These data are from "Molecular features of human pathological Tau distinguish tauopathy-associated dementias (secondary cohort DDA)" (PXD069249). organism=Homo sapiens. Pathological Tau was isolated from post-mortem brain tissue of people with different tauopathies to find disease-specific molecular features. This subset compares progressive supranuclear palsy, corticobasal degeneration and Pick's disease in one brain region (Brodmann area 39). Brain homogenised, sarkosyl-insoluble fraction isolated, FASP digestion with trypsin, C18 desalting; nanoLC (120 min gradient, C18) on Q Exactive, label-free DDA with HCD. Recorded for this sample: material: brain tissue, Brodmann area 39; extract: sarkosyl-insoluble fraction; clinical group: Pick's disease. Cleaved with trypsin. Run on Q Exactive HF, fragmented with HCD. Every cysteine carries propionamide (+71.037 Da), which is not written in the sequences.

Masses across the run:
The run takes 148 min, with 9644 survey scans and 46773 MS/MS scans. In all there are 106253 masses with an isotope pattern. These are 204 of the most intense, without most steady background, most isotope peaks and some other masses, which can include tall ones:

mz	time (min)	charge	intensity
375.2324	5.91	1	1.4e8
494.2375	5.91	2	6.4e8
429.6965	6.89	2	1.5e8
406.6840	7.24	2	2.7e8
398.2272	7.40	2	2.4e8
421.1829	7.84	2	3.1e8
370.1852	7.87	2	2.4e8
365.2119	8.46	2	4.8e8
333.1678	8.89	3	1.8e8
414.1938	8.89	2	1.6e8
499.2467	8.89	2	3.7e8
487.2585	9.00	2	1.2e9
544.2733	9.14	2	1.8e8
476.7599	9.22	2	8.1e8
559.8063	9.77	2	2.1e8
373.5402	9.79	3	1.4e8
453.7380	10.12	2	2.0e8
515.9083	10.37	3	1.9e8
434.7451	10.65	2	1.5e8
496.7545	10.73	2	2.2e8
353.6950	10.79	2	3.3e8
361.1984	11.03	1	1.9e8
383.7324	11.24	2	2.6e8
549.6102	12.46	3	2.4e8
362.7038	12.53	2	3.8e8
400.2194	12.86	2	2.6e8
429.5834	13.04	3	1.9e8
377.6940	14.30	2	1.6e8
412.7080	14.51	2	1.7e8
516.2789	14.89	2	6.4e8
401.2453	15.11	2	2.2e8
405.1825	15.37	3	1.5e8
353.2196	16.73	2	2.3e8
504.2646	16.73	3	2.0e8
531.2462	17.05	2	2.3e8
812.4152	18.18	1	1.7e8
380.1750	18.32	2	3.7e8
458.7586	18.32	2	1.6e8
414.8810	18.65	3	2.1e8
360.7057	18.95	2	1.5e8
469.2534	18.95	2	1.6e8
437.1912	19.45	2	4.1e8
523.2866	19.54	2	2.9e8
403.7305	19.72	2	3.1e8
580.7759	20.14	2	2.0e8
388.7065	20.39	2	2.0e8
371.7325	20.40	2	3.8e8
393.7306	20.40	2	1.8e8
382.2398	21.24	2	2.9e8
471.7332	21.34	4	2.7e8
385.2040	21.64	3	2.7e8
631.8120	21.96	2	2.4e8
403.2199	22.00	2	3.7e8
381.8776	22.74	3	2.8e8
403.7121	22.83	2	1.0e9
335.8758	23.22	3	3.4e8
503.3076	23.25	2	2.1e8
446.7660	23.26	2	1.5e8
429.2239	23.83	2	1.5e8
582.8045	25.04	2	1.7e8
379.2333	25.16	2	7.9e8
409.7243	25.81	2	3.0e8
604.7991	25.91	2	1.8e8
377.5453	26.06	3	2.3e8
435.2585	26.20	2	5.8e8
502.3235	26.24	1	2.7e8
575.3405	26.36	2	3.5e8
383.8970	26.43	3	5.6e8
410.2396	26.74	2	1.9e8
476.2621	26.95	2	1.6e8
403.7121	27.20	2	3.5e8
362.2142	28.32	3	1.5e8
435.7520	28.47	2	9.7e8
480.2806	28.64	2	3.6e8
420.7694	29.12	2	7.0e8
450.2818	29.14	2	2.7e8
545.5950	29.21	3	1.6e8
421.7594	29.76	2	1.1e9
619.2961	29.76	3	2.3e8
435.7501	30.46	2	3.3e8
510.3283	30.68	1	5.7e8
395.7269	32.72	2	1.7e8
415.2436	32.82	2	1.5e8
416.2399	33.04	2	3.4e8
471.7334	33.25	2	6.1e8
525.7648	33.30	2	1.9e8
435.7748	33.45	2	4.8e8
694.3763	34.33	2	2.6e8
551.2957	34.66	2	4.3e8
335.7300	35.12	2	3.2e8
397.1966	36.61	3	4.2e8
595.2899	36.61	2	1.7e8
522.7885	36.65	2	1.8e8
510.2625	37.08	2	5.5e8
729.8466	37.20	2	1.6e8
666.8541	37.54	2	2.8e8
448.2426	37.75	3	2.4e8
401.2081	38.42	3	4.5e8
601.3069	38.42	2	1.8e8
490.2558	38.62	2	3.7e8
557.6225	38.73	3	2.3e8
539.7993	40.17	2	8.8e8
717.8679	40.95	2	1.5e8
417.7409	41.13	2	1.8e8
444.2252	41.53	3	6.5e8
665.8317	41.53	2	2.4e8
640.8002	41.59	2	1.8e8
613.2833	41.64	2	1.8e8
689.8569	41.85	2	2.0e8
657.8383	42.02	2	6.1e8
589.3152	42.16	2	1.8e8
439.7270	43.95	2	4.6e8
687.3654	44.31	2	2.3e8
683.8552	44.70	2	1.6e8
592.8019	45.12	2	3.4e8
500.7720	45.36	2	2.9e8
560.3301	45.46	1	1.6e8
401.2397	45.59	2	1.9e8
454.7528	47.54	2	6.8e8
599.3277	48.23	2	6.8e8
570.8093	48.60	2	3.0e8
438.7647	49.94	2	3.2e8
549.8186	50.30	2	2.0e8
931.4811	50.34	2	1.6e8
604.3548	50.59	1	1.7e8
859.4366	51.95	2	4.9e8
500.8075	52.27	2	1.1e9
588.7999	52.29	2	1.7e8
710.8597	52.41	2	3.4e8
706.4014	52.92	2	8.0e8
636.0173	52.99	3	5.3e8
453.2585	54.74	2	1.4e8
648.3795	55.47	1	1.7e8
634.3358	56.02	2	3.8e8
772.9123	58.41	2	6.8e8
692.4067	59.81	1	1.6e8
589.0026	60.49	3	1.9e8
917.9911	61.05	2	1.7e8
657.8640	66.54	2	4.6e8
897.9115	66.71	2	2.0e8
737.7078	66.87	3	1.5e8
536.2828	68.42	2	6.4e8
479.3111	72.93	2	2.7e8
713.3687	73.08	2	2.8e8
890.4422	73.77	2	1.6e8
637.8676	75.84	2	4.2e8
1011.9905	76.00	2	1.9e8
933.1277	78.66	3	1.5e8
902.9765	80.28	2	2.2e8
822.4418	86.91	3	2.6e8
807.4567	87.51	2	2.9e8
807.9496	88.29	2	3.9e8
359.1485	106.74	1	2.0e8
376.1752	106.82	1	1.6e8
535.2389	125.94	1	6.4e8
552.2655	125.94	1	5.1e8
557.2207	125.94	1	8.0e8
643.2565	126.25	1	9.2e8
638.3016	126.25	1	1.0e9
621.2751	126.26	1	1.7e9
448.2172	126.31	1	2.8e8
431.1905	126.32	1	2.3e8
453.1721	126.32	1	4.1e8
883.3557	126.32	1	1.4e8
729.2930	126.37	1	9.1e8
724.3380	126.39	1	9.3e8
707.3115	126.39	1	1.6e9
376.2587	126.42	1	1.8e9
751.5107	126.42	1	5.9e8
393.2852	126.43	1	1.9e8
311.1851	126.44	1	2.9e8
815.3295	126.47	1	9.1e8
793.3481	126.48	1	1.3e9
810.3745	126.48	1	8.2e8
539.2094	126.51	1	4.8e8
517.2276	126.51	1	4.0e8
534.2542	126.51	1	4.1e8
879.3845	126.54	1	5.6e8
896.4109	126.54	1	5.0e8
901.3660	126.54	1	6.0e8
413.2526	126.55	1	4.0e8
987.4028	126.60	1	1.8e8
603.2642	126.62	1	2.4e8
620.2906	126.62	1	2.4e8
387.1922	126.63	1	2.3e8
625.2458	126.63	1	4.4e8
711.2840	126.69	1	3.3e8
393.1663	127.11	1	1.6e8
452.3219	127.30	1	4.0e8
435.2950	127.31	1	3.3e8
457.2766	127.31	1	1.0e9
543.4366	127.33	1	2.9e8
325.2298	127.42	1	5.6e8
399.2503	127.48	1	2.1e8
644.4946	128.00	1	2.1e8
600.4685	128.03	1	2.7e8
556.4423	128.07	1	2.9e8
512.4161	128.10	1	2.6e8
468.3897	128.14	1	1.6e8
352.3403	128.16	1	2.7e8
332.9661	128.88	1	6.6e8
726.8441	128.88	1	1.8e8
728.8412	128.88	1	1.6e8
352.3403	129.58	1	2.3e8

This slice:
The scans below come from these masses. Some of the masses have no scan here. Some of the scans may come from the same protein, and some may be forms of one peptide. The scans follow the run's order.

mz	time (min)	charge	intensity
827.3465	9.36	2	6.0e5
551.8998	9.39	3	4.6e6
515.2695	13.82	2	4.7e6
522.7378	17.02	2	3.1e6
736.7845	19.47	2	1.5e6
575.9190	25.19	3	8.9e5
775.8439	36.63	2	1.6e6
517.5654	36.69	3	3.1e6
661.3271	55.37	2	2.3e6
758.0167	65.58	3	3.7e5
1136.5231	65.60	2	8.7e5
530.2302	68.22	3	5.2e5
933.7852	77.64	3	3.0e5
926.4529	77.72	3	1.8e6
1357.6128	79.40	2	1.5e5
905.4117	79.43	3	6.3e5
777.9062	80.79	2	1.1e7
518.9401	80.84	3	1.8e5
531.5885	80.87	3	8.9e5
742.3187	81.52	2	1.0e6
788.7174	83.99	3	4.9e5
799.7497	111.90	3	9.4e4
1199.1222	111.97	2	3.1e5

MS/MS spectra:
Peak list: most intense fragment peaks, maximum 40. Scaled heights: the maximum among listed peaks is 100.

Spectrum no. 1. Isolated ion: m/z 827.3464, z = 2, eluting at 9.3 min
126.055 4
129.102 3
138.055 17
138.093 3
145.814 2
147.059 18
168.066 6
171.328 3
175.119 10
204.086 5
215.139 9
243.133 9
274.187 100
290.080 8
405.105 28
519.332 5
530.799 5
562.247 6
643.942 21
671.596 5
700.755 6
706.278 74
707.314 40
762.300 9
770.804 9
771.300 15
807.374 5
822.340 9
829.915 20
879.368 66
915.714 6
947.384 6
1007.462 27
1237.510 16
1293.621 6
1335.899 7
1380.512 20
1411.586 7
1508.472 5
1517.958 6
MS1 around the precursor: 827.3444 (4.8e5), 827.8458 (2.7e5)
Peaks accounted for:
mz,ion
175.119,y1 +R
274.187,y2 +V
707.314,y6
822.340,y7 +D
879.368,y8 +G
1007.462,y9 +K
1237.510,y11 +DD
706.278,y12^2+ +C
770.804,y13^2+ +E
243.133,b2 +IE
947.384,b8
1380.512,b12
215.139,a2
290.080,int. CD
405.105,int. CDD
771.300,y13^2+ iso1
Proposed peptides:
1) IECDDKGDGSCDVR | 99%

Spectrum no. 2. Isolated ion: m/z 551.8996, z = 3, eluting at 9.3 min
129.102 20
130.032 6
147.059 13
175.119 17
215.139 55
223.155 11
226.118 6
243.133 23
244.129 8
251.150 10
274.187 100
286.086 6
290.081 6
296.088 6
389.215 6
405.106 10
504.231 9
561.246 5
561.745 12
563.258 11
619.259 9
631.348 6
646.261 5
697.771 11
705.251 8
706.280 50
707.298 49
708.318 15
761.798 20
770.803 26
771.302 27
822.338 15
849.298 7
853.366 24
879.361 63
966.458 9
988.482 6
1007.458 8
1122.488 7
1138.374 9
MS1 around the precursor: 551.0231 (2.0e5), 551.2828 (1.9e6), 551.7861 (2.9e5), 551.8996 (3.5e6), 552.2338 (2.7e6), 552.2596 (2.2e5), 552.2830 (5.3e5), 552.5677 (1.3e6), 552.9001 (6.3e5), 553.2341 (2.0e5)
The same neutral mass as scan 1, in a different charge state and at about the same time. Shared peaks include scan 1's b2, y1, y2, y7, y8, y9, y12^2+ and y13^2+.
Peaks accounted for:
mz,ion
175.119,y1 +R
274.187,y2 +V
389.215,y3 +D
563.258,y4 +C
822.338,y7 +DGS
879.361,y8 +G
1007.458,y9 +K
504.231,y9^2+
1122.488,y10 +D
561.745,y10^2+
619.259,y11^2+ +D
706.280,y12^2+ +C
770.803,y13^2+ +E
243.133,b2 +IE
697.771,y12-17^2+
761.798,y13-18^2+
215.139,a2
244.129,int. DK
290.081,int. CD
405.106,int. CDD
771.302,y13^2+ iso1
Proposed peptides:
1) IECDDKGDGSCDVR | 99%

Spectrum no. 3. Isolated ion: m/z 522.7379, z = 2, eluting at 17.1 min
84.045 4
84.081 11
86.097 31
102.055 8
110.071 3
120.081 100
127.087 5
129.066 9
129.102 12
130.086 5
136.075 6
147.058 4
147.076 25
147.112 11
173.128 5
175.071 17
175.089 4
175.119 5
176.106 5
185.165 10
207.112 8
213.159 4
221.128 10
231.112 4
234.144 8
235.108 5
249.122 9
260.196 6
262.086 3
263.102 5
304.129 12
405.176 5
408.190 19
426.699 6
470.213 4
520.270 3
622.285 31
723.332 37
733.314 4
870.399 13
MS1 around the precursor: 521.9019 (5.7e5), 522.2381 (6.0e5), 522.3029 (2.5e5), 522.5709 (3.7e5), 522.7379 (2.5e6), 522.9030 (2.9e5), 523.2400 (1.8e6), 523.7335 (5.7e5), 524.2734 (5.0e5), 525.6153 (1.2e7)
Peaks accounted for:
mz,ion
147.112,y1 +K
234.144,y2 +S
408.190,y3 +C
622.285,y5 +VD
723.332,y6 +T
870.399,y7 +F
175.071,b2 +SS
129.102,y1-18
130.086,y1-17
426.699,y7-18^2+
470.213,y8-18^2+
304.129,b3-18
405.176,b4-18
147.076,a2
207.112,int. SF-28
221.128,int. FT-28
231.112,int. FT-18
235.108,int. SF
249.122,int. FT
262.086,int. CS
84.081,immonium K-17
120.081,immonium F
Proposed peptides:
1) SSFTVDCSK | 99%

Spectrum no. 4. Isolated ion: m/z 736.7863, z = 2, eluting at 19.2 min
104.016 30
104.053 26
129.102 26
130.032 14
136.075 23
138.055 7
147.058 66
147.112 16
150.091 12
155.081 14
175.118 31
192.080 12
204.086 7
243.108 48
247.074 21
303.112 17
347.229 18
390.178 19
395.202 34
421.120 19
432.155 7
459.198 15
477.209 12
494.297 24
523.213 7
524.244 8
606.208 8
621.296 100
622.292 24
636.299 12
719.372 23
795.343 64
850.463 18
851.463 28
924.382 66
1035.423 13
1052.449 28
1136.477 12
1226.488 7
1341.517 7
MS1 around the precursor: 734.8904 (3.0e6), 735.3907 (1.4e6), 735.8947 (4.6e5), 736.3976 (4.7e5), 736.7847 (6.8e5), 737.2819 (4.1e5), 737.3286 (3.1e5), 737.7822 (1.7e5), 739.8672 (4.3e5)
Peaks accounted for:
mz,ion
175.118,y1 +R
395.202,y3 +GY
524.244,y4 +E
621.296,y5 +P
795.343,y6 +C
924.382,y7 +E
1052.449,y8 +Q
1226.488,y9 +C
1341.517,y10 +D
247.074,b2 +MD
421.120,b3 +C
1035.423,y8-17
303.112,int. CQ
432.155,int. CQE
104.053,immonium M
136.075,immonium Y
Proposed peptides:
1) MDCQECPEGYR | 99%

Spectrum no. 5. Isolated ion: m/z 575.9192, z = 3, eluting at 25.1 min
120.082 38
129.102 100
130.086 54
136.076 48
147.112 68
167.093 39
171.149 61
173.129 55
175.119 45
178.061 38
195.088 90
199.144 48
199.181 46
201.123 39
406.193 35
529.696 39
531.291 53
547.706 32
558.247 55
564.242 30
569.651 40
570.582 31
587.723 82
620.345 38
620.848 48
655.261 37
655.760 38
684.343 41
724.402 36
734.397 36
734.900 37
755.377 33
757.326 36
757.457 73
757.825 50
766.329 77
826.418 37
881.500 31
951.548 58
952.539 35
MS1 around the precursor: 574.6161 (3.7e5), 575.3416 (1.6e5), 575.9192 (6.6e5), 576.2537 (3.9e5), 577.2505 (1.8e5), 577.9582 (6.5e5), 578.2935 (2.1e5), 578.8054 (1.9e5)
Peaks accounted for: no ion series assigned
Proposed peptides: unidentified

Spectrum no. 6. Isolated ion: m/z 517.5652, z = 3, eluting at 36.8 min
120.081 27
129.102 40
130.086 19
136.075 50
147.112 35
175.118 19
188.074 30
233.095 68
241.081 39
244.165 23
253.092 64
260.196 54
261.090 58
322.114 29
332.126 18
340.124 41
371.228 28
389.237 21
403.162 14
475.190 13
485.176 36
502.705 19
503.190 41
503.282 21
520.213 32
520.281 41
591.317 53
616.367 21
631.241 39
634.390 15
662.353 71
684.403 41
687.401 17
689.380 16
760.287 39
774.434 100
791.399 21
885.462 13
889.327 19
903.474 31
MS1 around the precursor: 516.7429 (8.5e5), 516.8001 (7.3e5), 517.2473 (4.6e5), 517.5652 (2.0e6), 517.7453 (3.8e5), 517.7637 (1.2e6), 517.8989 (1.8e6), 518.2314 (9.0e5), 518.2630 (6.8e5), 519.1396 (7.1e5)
Peaks accounted for:
mz,ion
147.112,y1 +K
260.196,y2 +L
389.237,y3 +E
520.281,y4 +M
591.317,y5 +A
662.353,y6 +A
791.399,y7 +E
253.092,b2 +DH
340.124,b3 +S
503.190,b4 +Y
631.241,b5 +Q
760.287,b6 +E
889.327,b7 +E
129.102,y1-18
130.086,y1-17
371.228,y3-18
322.114,b3-18
485.176,b4-18
475.190,a4
332.126,int. AME
403.162,int. EAAM
136.075,immonium Y
Proposed peptides:
1) DHSYQEEAAMELK | 99%
Likely interfering peptide: MESALDQLK/2 at m/z 517.76, with b2 261.090, y4 503.282, y5 616.367, y6 687.401, y7 774.434, y8 903.474

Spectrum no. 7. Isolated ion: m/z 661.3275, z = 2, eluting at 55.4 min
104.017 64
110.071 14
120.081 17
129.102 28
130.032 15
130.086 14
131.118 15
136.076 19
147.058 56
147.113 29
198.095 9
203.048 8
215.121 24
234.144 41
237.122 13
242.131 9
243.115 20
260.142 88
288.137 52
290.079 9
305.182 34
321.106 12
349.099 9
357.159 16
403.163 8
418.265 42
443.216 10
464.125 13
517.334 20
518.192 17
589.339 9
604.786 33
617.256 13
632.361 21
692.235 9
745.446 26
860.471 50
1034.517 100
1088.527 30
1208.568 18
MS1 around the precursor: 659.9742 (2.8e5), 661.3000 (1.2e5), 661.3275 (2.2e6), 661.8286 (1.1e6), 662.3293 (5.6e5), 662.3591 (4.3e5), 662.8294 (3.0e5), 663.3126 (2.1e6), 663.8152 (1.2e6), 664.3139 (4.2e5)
Peaks accounted for:
mz,ion
147.113,y1 +K
234.144,y2 +S
305.182,y3 +A
418.265,y4 +L
517.334,y5 +V
632.361,y6 +D
745.446,y7 +L
860.471,y8 +D
1034.517,y9 +C
1208.568,y10 +C
604.786,y10^2+
288.137,b2 +IC
129.102,y1-18
130.086,y1-17
260.142,a2
290.079,int. CD
321.106,int. CC-28
349.099,int. CC
403.163,int. CDL
443.216,int. DLDV
464.125,int. CCD
518.192,int. CDLD
Proposed peptides:
1) ICCDLDVLASK | 99%

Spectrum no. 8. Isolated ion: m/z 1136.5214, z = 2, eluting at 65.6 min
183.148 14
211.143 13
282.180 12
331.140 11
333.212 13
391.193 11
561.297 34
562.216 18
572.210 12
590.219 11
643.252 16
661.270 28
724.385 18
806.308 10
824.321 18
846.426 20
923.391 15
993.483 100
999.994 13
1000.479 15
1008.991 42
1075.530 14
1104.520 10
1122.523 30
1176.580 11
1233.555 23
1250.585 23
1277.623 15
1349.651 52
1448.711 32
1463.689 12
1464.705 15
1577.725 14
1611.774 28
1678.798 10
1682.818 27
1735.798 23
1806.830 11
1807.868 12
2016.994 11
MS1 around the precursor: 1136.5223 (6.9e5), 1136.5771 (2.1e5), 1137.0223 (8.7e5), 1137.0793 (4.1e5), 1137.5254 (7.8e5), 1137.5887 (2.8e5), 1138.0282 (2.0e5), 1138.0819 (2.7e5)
Peaks accounted for:
mz,ion
333.212,y3 +SVK
724.385,y6 +YEV
993.483,y9 +PGD
1122.523,y10 +E
1250.585,y11 +Q
1349.651,y12 +V
1448.711,y13 +V
1611.774,y14 +Y
1682.818,y15 +A
590.219,b6
824.321,b8 +AY
923.391,b9 +V
1104.520,y10-18
1233.555,y11-17
572.210,b6-18
643.252,b7-18
806.308,b8-18
331.140,int. CGV
391.193,int. GVAY
Proposed peptides:
1) DGSCGVAYVVQEPGDYEVSVK | 90%

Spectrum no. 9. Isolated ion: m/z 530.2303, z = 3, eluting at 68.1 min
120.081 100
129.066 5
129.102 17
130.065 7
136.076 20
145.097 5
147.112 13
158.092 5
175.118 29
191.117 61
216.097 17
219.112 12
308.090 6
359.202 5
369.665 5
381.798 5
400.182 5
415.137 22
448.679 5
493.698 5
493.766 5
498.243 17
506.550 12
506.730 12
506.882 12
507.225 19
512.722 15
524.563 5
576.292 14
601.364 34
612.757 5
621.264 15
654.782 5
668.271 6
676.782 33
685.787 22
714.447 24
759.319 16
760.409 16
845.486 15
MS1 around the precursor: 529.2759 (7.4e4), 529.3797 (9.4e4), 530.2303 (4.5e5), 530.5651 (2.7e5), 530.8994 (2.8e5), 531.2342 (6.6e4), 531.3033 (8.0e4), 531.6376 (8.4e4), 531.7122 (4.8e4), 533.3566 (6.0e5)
Peaks accounted for:
mz,ion
175.118,y1 +R
576.292,y4 +CNL
760.409,y6 +AL
506.730,y8^2+ +VD[+37.9469]
621.264,y10^2+ +ND
685.787,y11^2+ +E
759.319,y12^2+ +F
506.550,y12^3+
219.112,b2 +AF
158.092,y1-17
448.679,y7-17^2+
612.757,y10-17^2+
676.782,y11-18^2+
191.117,a2
120.081,immonium F
506.882,y12^3+ iso1
Proposed peptides:
1) AFENDVDALCNLR plus a calcium ion in place of two protons (+37.947 Da), site not determined | 90%

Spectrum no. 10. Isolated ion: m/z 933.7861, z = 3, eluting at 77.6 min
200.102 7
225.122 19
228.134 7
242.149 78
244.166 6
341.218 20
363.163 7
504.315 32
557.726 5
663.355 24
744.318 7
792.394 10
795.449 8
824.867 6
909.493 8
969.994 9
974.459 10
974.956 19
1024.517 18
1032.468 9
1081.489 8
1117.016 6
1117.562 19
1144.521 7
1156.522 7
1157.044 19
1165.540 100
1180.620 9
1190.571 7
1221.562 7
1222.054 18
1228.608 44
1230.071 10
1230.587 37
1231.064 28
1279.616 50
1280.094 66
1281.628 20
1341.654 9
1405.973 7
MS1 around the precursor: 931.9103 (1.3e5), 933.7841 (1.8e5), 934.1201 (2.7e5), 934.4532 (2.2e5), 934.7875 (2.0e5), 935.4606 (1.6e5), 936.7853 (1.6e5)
Peaks accounted for:
mz,ion
663.355,y6
974.459,y18^2+
1081.489,y20^2+ +VD
1117.016,y21^2+ +A
1165.540,y22^2+ +P
1230.071,y23^2+ +E
242.149,b2 +LQ
341.218,b3 +V
1156.522,y22-18^2+
1157.044,y22-17^2+
1221.562,y23-17^2+
225.122,b2-17
228.134,int. QV
974.956,y18^2+ iso1
1222.054,y23-17^2+ iso1
Proposed peptides:
1) LQVEPAVDTSGVQCYGPGIEGQGVFR with a sodium ion in place of a proton (+21.982 Da); the site is not settled | 40%
2) none of these | 60%

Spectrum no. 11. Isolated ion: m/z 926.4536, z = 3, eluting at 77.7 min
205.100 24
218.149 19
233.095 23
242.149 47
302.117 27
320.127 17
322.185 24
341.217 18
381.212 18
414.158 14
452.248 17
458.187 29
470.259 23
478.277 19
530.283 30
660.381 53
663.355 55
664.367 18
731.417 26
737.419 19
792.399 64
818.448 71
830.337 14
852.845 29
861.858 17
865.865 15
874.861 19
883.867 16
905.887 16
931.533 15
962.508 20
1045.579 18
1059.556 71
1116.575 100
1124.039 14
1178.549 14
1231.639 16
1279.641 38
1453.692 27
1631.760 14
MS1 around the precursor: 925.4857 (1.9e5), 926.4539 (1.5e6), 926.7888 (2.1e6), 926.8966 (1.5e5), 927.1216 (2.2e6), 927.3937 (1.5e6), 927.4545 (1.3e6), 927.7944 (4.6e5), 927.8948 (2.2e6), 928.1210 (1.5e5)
Peaks accounted for:
mz,ion
322.185,y2 +FR
478.277,y4 +GV
663.355,y6 +GQ
792.399,y7 +E
962.508,y9 +GI
1059.556,y10 +P
530.283,y10^2+
1116.575,y11 +G
1279.641,y12 +Y
1453.692,y13 +C
242.149,b2 +LQ
341.217,b3 +V
470.259,b4 +E
737.419,b7 +PAV
452.248,b4-18
Proposed peptides:
1) LQVEPAVDTSGVQCYGPGIEGQGVFR | 99%

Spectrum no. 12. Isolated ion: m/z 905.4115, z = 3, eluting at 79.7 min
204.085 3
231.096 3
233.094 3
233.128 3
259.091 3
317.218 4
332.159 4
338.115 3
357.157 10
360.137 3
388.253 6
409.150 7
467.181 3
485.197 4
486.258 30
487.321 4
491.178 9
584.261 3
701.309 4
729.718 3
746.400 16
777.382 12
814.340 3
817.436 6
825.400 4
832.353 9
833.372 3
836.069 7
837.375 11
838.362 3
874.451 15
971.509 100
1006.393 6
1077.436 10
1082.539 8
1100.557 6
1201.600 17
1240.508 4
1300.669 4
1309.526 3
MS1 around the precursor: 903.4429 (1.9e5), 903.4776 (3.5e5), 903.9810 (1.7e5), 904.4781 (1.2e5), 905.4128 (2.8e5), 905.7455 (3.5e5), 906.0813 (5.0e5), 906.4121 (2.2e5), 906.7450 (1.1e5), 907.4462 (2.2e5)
Peaks accounted for:
mz,ion
317.218,y3 +GIK
388.253,y4 +A
487.321,y5 +V
746.400,y8 +GSD
817.436,y9 +A
874.451,y10 +G
971.509,y11 +P
486.258,y11^2+
1100.557,y12 +E
1201.600,y13 +T
1300.669,y14 +V
233.094,b2 +MT
491.178,b4 +EE
701.309,b6 +PL
832.353,b7 +M
1006.393,b8 +C
1077.436,b9 +A
1240.508,b10 +Y
1082.539,y12-18
814.340,b7-18
231.096,int. TE
259.091,int. EE
338.115,int. YC
360.137,int. TEE
409.150,int. CAY
485.197,int. PGAGSD
Proposed peptides:
1) MTEEPLMCAYCVTEPGAGSDVAGIK | 99%

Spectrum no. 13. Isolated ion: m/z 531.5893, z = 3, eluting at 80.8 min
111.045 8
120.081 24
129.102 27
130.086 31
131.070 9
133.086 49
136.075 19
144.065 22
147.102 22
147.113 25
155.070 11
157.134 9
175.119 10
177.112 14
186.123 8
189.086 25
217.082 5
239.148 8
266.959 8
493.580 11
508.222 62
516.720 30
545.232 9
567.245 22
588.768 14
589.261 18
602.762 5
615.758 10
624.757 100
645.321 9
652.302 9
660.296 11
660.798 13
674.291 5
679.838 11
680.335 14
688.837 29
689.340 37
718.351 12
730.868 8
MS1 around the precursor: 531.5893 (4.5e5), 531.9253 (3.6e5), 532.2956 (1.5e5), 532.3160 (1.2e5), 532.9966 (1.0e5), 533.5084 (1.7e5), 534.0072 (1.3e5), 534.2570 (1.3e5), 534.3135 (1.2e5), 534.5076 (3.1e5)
Peaks accounted for:
mz,ion
147.113,y1 +K
652.302,y6
645.321,y11^2+
688.837,y12^2+ +S
217.082,b2 +DT
129.102,y1-18
130.086,y1-17
679.838,y12-18^2+
680.335,y12-17^2+
189.086,a2
120.081,immonium F
136.075,immonium Y
689.340,y12^2+ iso1
Proposed peptides:
1) DTSYLFITGPDVVK, carrying a calcium ion in place of two protons (+37.947 Da) at an undetermined site | 40%
2) none of these | 60%

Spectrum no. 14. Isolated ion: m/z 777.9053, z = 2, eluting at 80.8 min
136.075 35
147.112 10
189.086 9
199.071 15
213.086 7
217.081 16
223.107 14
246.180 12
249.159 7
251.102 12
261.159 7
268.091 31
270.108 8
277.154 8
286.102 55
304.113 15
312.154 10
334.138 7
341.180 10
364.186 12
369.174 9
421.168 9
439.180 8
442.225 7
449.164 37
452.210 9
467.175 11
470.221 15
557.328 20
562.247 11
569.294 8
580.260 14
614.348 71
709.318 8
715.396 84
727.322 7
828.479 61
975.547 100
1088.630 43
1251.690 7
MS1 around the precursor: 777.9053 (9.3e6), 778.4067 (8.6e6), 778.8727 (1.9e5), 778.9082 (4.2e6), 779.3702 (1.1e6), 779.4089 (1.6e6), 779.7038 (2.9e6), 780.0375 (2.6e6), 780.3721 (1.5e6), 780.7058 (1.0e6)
Peaks accounted for:
mz,ion
147.112,y1 +K
246.180,y2 +V
557.328,y5 +PDV
614.348,y6 +G
715.396,y7 +T
828.479,y8 +I
975.547,y9 +F
1088.630,y10 +L
1251.690,y11 +Y
217.081,b2 +DT
304.113,b3 +S
467.175,b4 +Y
580.260,b5 +L
727.322,b6 +F
199.071,b2-18
286.102,b3-18
449.164,b4-18
562.247,b5-18
709.318,b6-18
189.086,a2
439.180,a4
213.086,int. PD
223.107,int. SY-28
249.159,int. YL-28
251.102,int. SY
261.159,int. LF
270.108,int. GPD
277.154,int. YL
312.154,int. PDV
364.186,int. SYL
369.174,int. GPDV
136.075,immonium Y
Proposed peptides:
1) DTSYLFITGPDVVK | 99%

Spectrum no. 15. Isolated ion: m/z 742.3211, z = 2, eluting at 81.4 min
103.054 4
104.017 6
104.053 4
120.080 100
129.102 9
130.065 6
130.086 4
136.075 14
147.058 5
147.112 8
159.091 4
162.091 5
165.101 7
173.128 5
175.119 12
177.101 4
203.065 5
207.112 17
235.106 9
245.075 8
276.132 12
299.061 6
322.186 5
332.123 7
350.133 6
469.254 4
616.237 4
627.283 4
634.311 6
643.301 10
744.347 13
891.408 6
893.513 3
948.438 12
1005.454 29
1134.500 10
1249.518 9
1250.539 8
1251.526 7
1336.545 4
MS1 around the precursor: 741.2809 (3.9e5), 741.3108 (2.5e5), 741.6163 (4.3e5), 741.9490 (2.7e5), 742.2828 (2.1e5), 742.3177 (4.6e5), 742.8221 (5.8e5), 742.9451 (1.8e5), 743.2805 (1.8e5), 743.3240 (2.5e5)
Peaks accounted for:
mz,ion
175.119,y1 +R
322.186,y2 +F
469.254,y3 +F
643.301,y4 +C
744.347,y5 +T
891.408,y6 +F
948.438,y7 +G
1005.454,y8 +G
1134.500,y9 +E
1249.518,y10 +D
1336.545,y11 +S
235.106,b2 +FS
350.133,b3 +D
332.123,b3-18
207.112,a2
203.065,int. SD
245.075,int. DE
120.080,immonium F
Proposed peptides:
1) FSDEGGFTCFFR | 99%

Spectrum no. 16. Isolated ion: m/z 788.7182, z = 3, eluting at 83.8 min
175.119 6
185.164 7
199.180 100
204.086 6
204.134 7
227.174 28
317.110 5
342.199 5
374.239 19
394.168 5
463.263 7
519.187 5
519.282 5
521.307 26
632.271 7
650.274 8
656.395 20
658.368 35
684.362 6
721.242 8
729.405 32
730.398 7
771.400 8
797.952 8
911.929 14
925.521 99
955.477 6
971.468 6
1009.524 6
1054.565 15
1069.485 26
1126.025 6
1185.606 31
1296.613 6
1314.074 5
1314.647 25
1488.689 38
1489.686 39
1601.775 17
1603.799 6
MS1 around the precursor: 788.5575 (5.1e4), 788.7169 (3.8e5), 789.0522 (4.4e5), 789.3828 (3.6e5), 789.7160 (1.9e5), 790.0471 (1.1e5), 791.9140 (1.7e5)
Peaks accounted for:
mz,ion
204.134,y2 +GK
374.239,y4 +GL
521.307,y5 +F
658.368,y6 +H
729.405,y7 +A
925.521,y9 +PV
463.263,y9^2+
1054.565,y10 +E
1185.606,y11 +M
1314.647,y12 +E
1488.689,y13 +C
1601.775,y14 +L
1069.485,y20^2+
1126.025,y21^2+ +I
227.174,b2 +II
342.199,b3 +D
199.180,a2
317.110,int. DGGS
1489.686,y13 iso1
Proposed peptides:
1) IIDGGSGYLCEMEPVAHFGLGK | 99%

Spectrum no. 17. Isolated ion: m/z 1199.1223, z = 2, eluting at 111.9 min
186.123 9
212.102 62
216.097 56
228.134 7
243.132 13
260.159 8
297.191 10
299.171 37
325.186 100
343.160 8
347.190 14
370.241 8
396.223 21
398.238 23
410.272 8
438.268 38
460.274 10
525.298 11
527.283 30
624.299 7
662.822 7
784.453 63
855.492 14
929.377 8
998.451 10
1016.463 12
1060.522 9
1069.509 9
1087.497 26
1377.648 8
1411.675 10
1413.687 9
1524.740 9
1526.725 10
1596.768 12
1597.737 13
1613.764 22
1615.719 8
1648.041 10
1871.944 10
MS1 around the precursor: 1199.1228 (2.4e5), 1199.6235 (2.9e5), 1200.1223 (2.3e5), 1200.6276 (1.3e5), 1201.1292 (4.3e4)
Peaks accounted for:
mz,ion
260.159,y2 +QL
347.190,y3 +S
460.274,y4 +I
784.453,y7 +PNI
855.492,y8 +A
299.171,b3 +ALN
398.238,b4 +V
527.283,b5 +E
1613.764,b16
243.132,y2-17
1524.740,b15-18
370.241,a4
216.097,int. GTG
325.186,int. PNI
343.160,int. NVE
396.223,int. LAPN
438.268,int. PNII
525.298,int. PNIIS
Proposed peptides:
1) ALNVEPDGTGLTCSLAPNIISQL | 90%

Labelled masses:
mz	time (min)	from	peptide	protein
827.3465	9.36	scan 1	IECDDKGDGSCDVR	FLNA (or a close relative)
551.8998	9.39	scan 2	IECDDKGDGSCDVR	FLNA (or a close relative)
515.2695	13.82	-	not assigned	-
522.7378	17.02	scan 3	SSFTVDCSK	FLNA
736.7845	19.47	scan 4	MDCQECPEGYR	FLNA
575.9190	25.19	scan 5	not assigned	-
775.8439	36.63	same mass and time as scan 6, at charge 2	DHSYQEEAAMELK	MOG
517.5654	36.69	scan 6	DHSYQEEAAMELK	MOG
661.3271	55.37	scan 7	ICCDLDVLASK	PCCB
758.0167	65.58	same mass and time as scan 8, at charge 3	DGSCGVAYVVQEPGDYEVSVK	FLNA
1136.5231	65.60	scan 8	DGSCGVAYVVQEPGDYEVSVK	FLNA
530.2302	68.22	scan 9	AFENDVDALCNLR, carrying a calcium ion in place of two protons (+37.947 Da) at an undetermined site	PCCB
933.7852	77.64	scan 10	LQVEPAVDTSGVQCYGPGIEGQGVFR plus a sodium ion in place of a proton (+21.982 Da), site not determined (only a guess)	FLNA, if the peptide is right
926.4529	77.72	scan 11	LQVEPAVDTSGVQCYGPGIEGQGVFR	FLNA
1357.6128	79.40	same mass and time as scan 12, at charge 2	MTEEPLMCAYCVTEPGAGSDVAGIK	ACADM
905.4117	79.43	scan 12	MTEEPLMCAYCVTEPGAGSDVAGIK	ACADM
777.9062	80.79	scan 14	DTSYLFITGPDVVK	PCCB
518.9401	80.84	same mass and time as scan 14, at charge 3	DTSYLFITGPDVVK	PCCB
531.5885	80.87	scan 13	DTSYLFITGPDVVK plus a calcium ion in place of two protons (+37.947 Da), site not determined (only a guess)	PCCB, if the peptide is right
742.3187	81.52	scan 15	FSDEGGFTCFFR	MOG
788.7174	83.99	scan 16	IIDGGSGYLCEMEPVAHFGLGK	CRTAC1
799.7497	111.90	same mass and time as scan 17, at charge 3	ALNVEPDGTGLTCSLAPNIISQL	PRDX5
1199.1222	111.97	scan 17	ALNVEPDGTGLTCSLAPNIISQL	PRDX5

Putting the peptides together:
- Scans 1, 2, 3, 4, 8 and 11: 5 peptides of Filamin-A (FLNA, P21333). These scans cover residues 621-634, 1247-1272, 2290-2310, 2474-2484 and 2576-2584 of its 2647 residues. 1 of the peptides could also come from a close relative. Scan 10 may belong here too.
- Scans 6 and 15: 2 peptides of Myelin-oligodendrocyte glycoprotein (MOG, Q16653). These scans cover residues 119-143 of its 247 residues.
- Scans 7, 9 and 14: 3 peptides of Propionyl-CoA carboxylase beta chain, mitochondrial (PCCB, P05166). These scans cover residues 219-232, 260-272 and 515-525 of its 539 residues. Scan 13 may belong here too.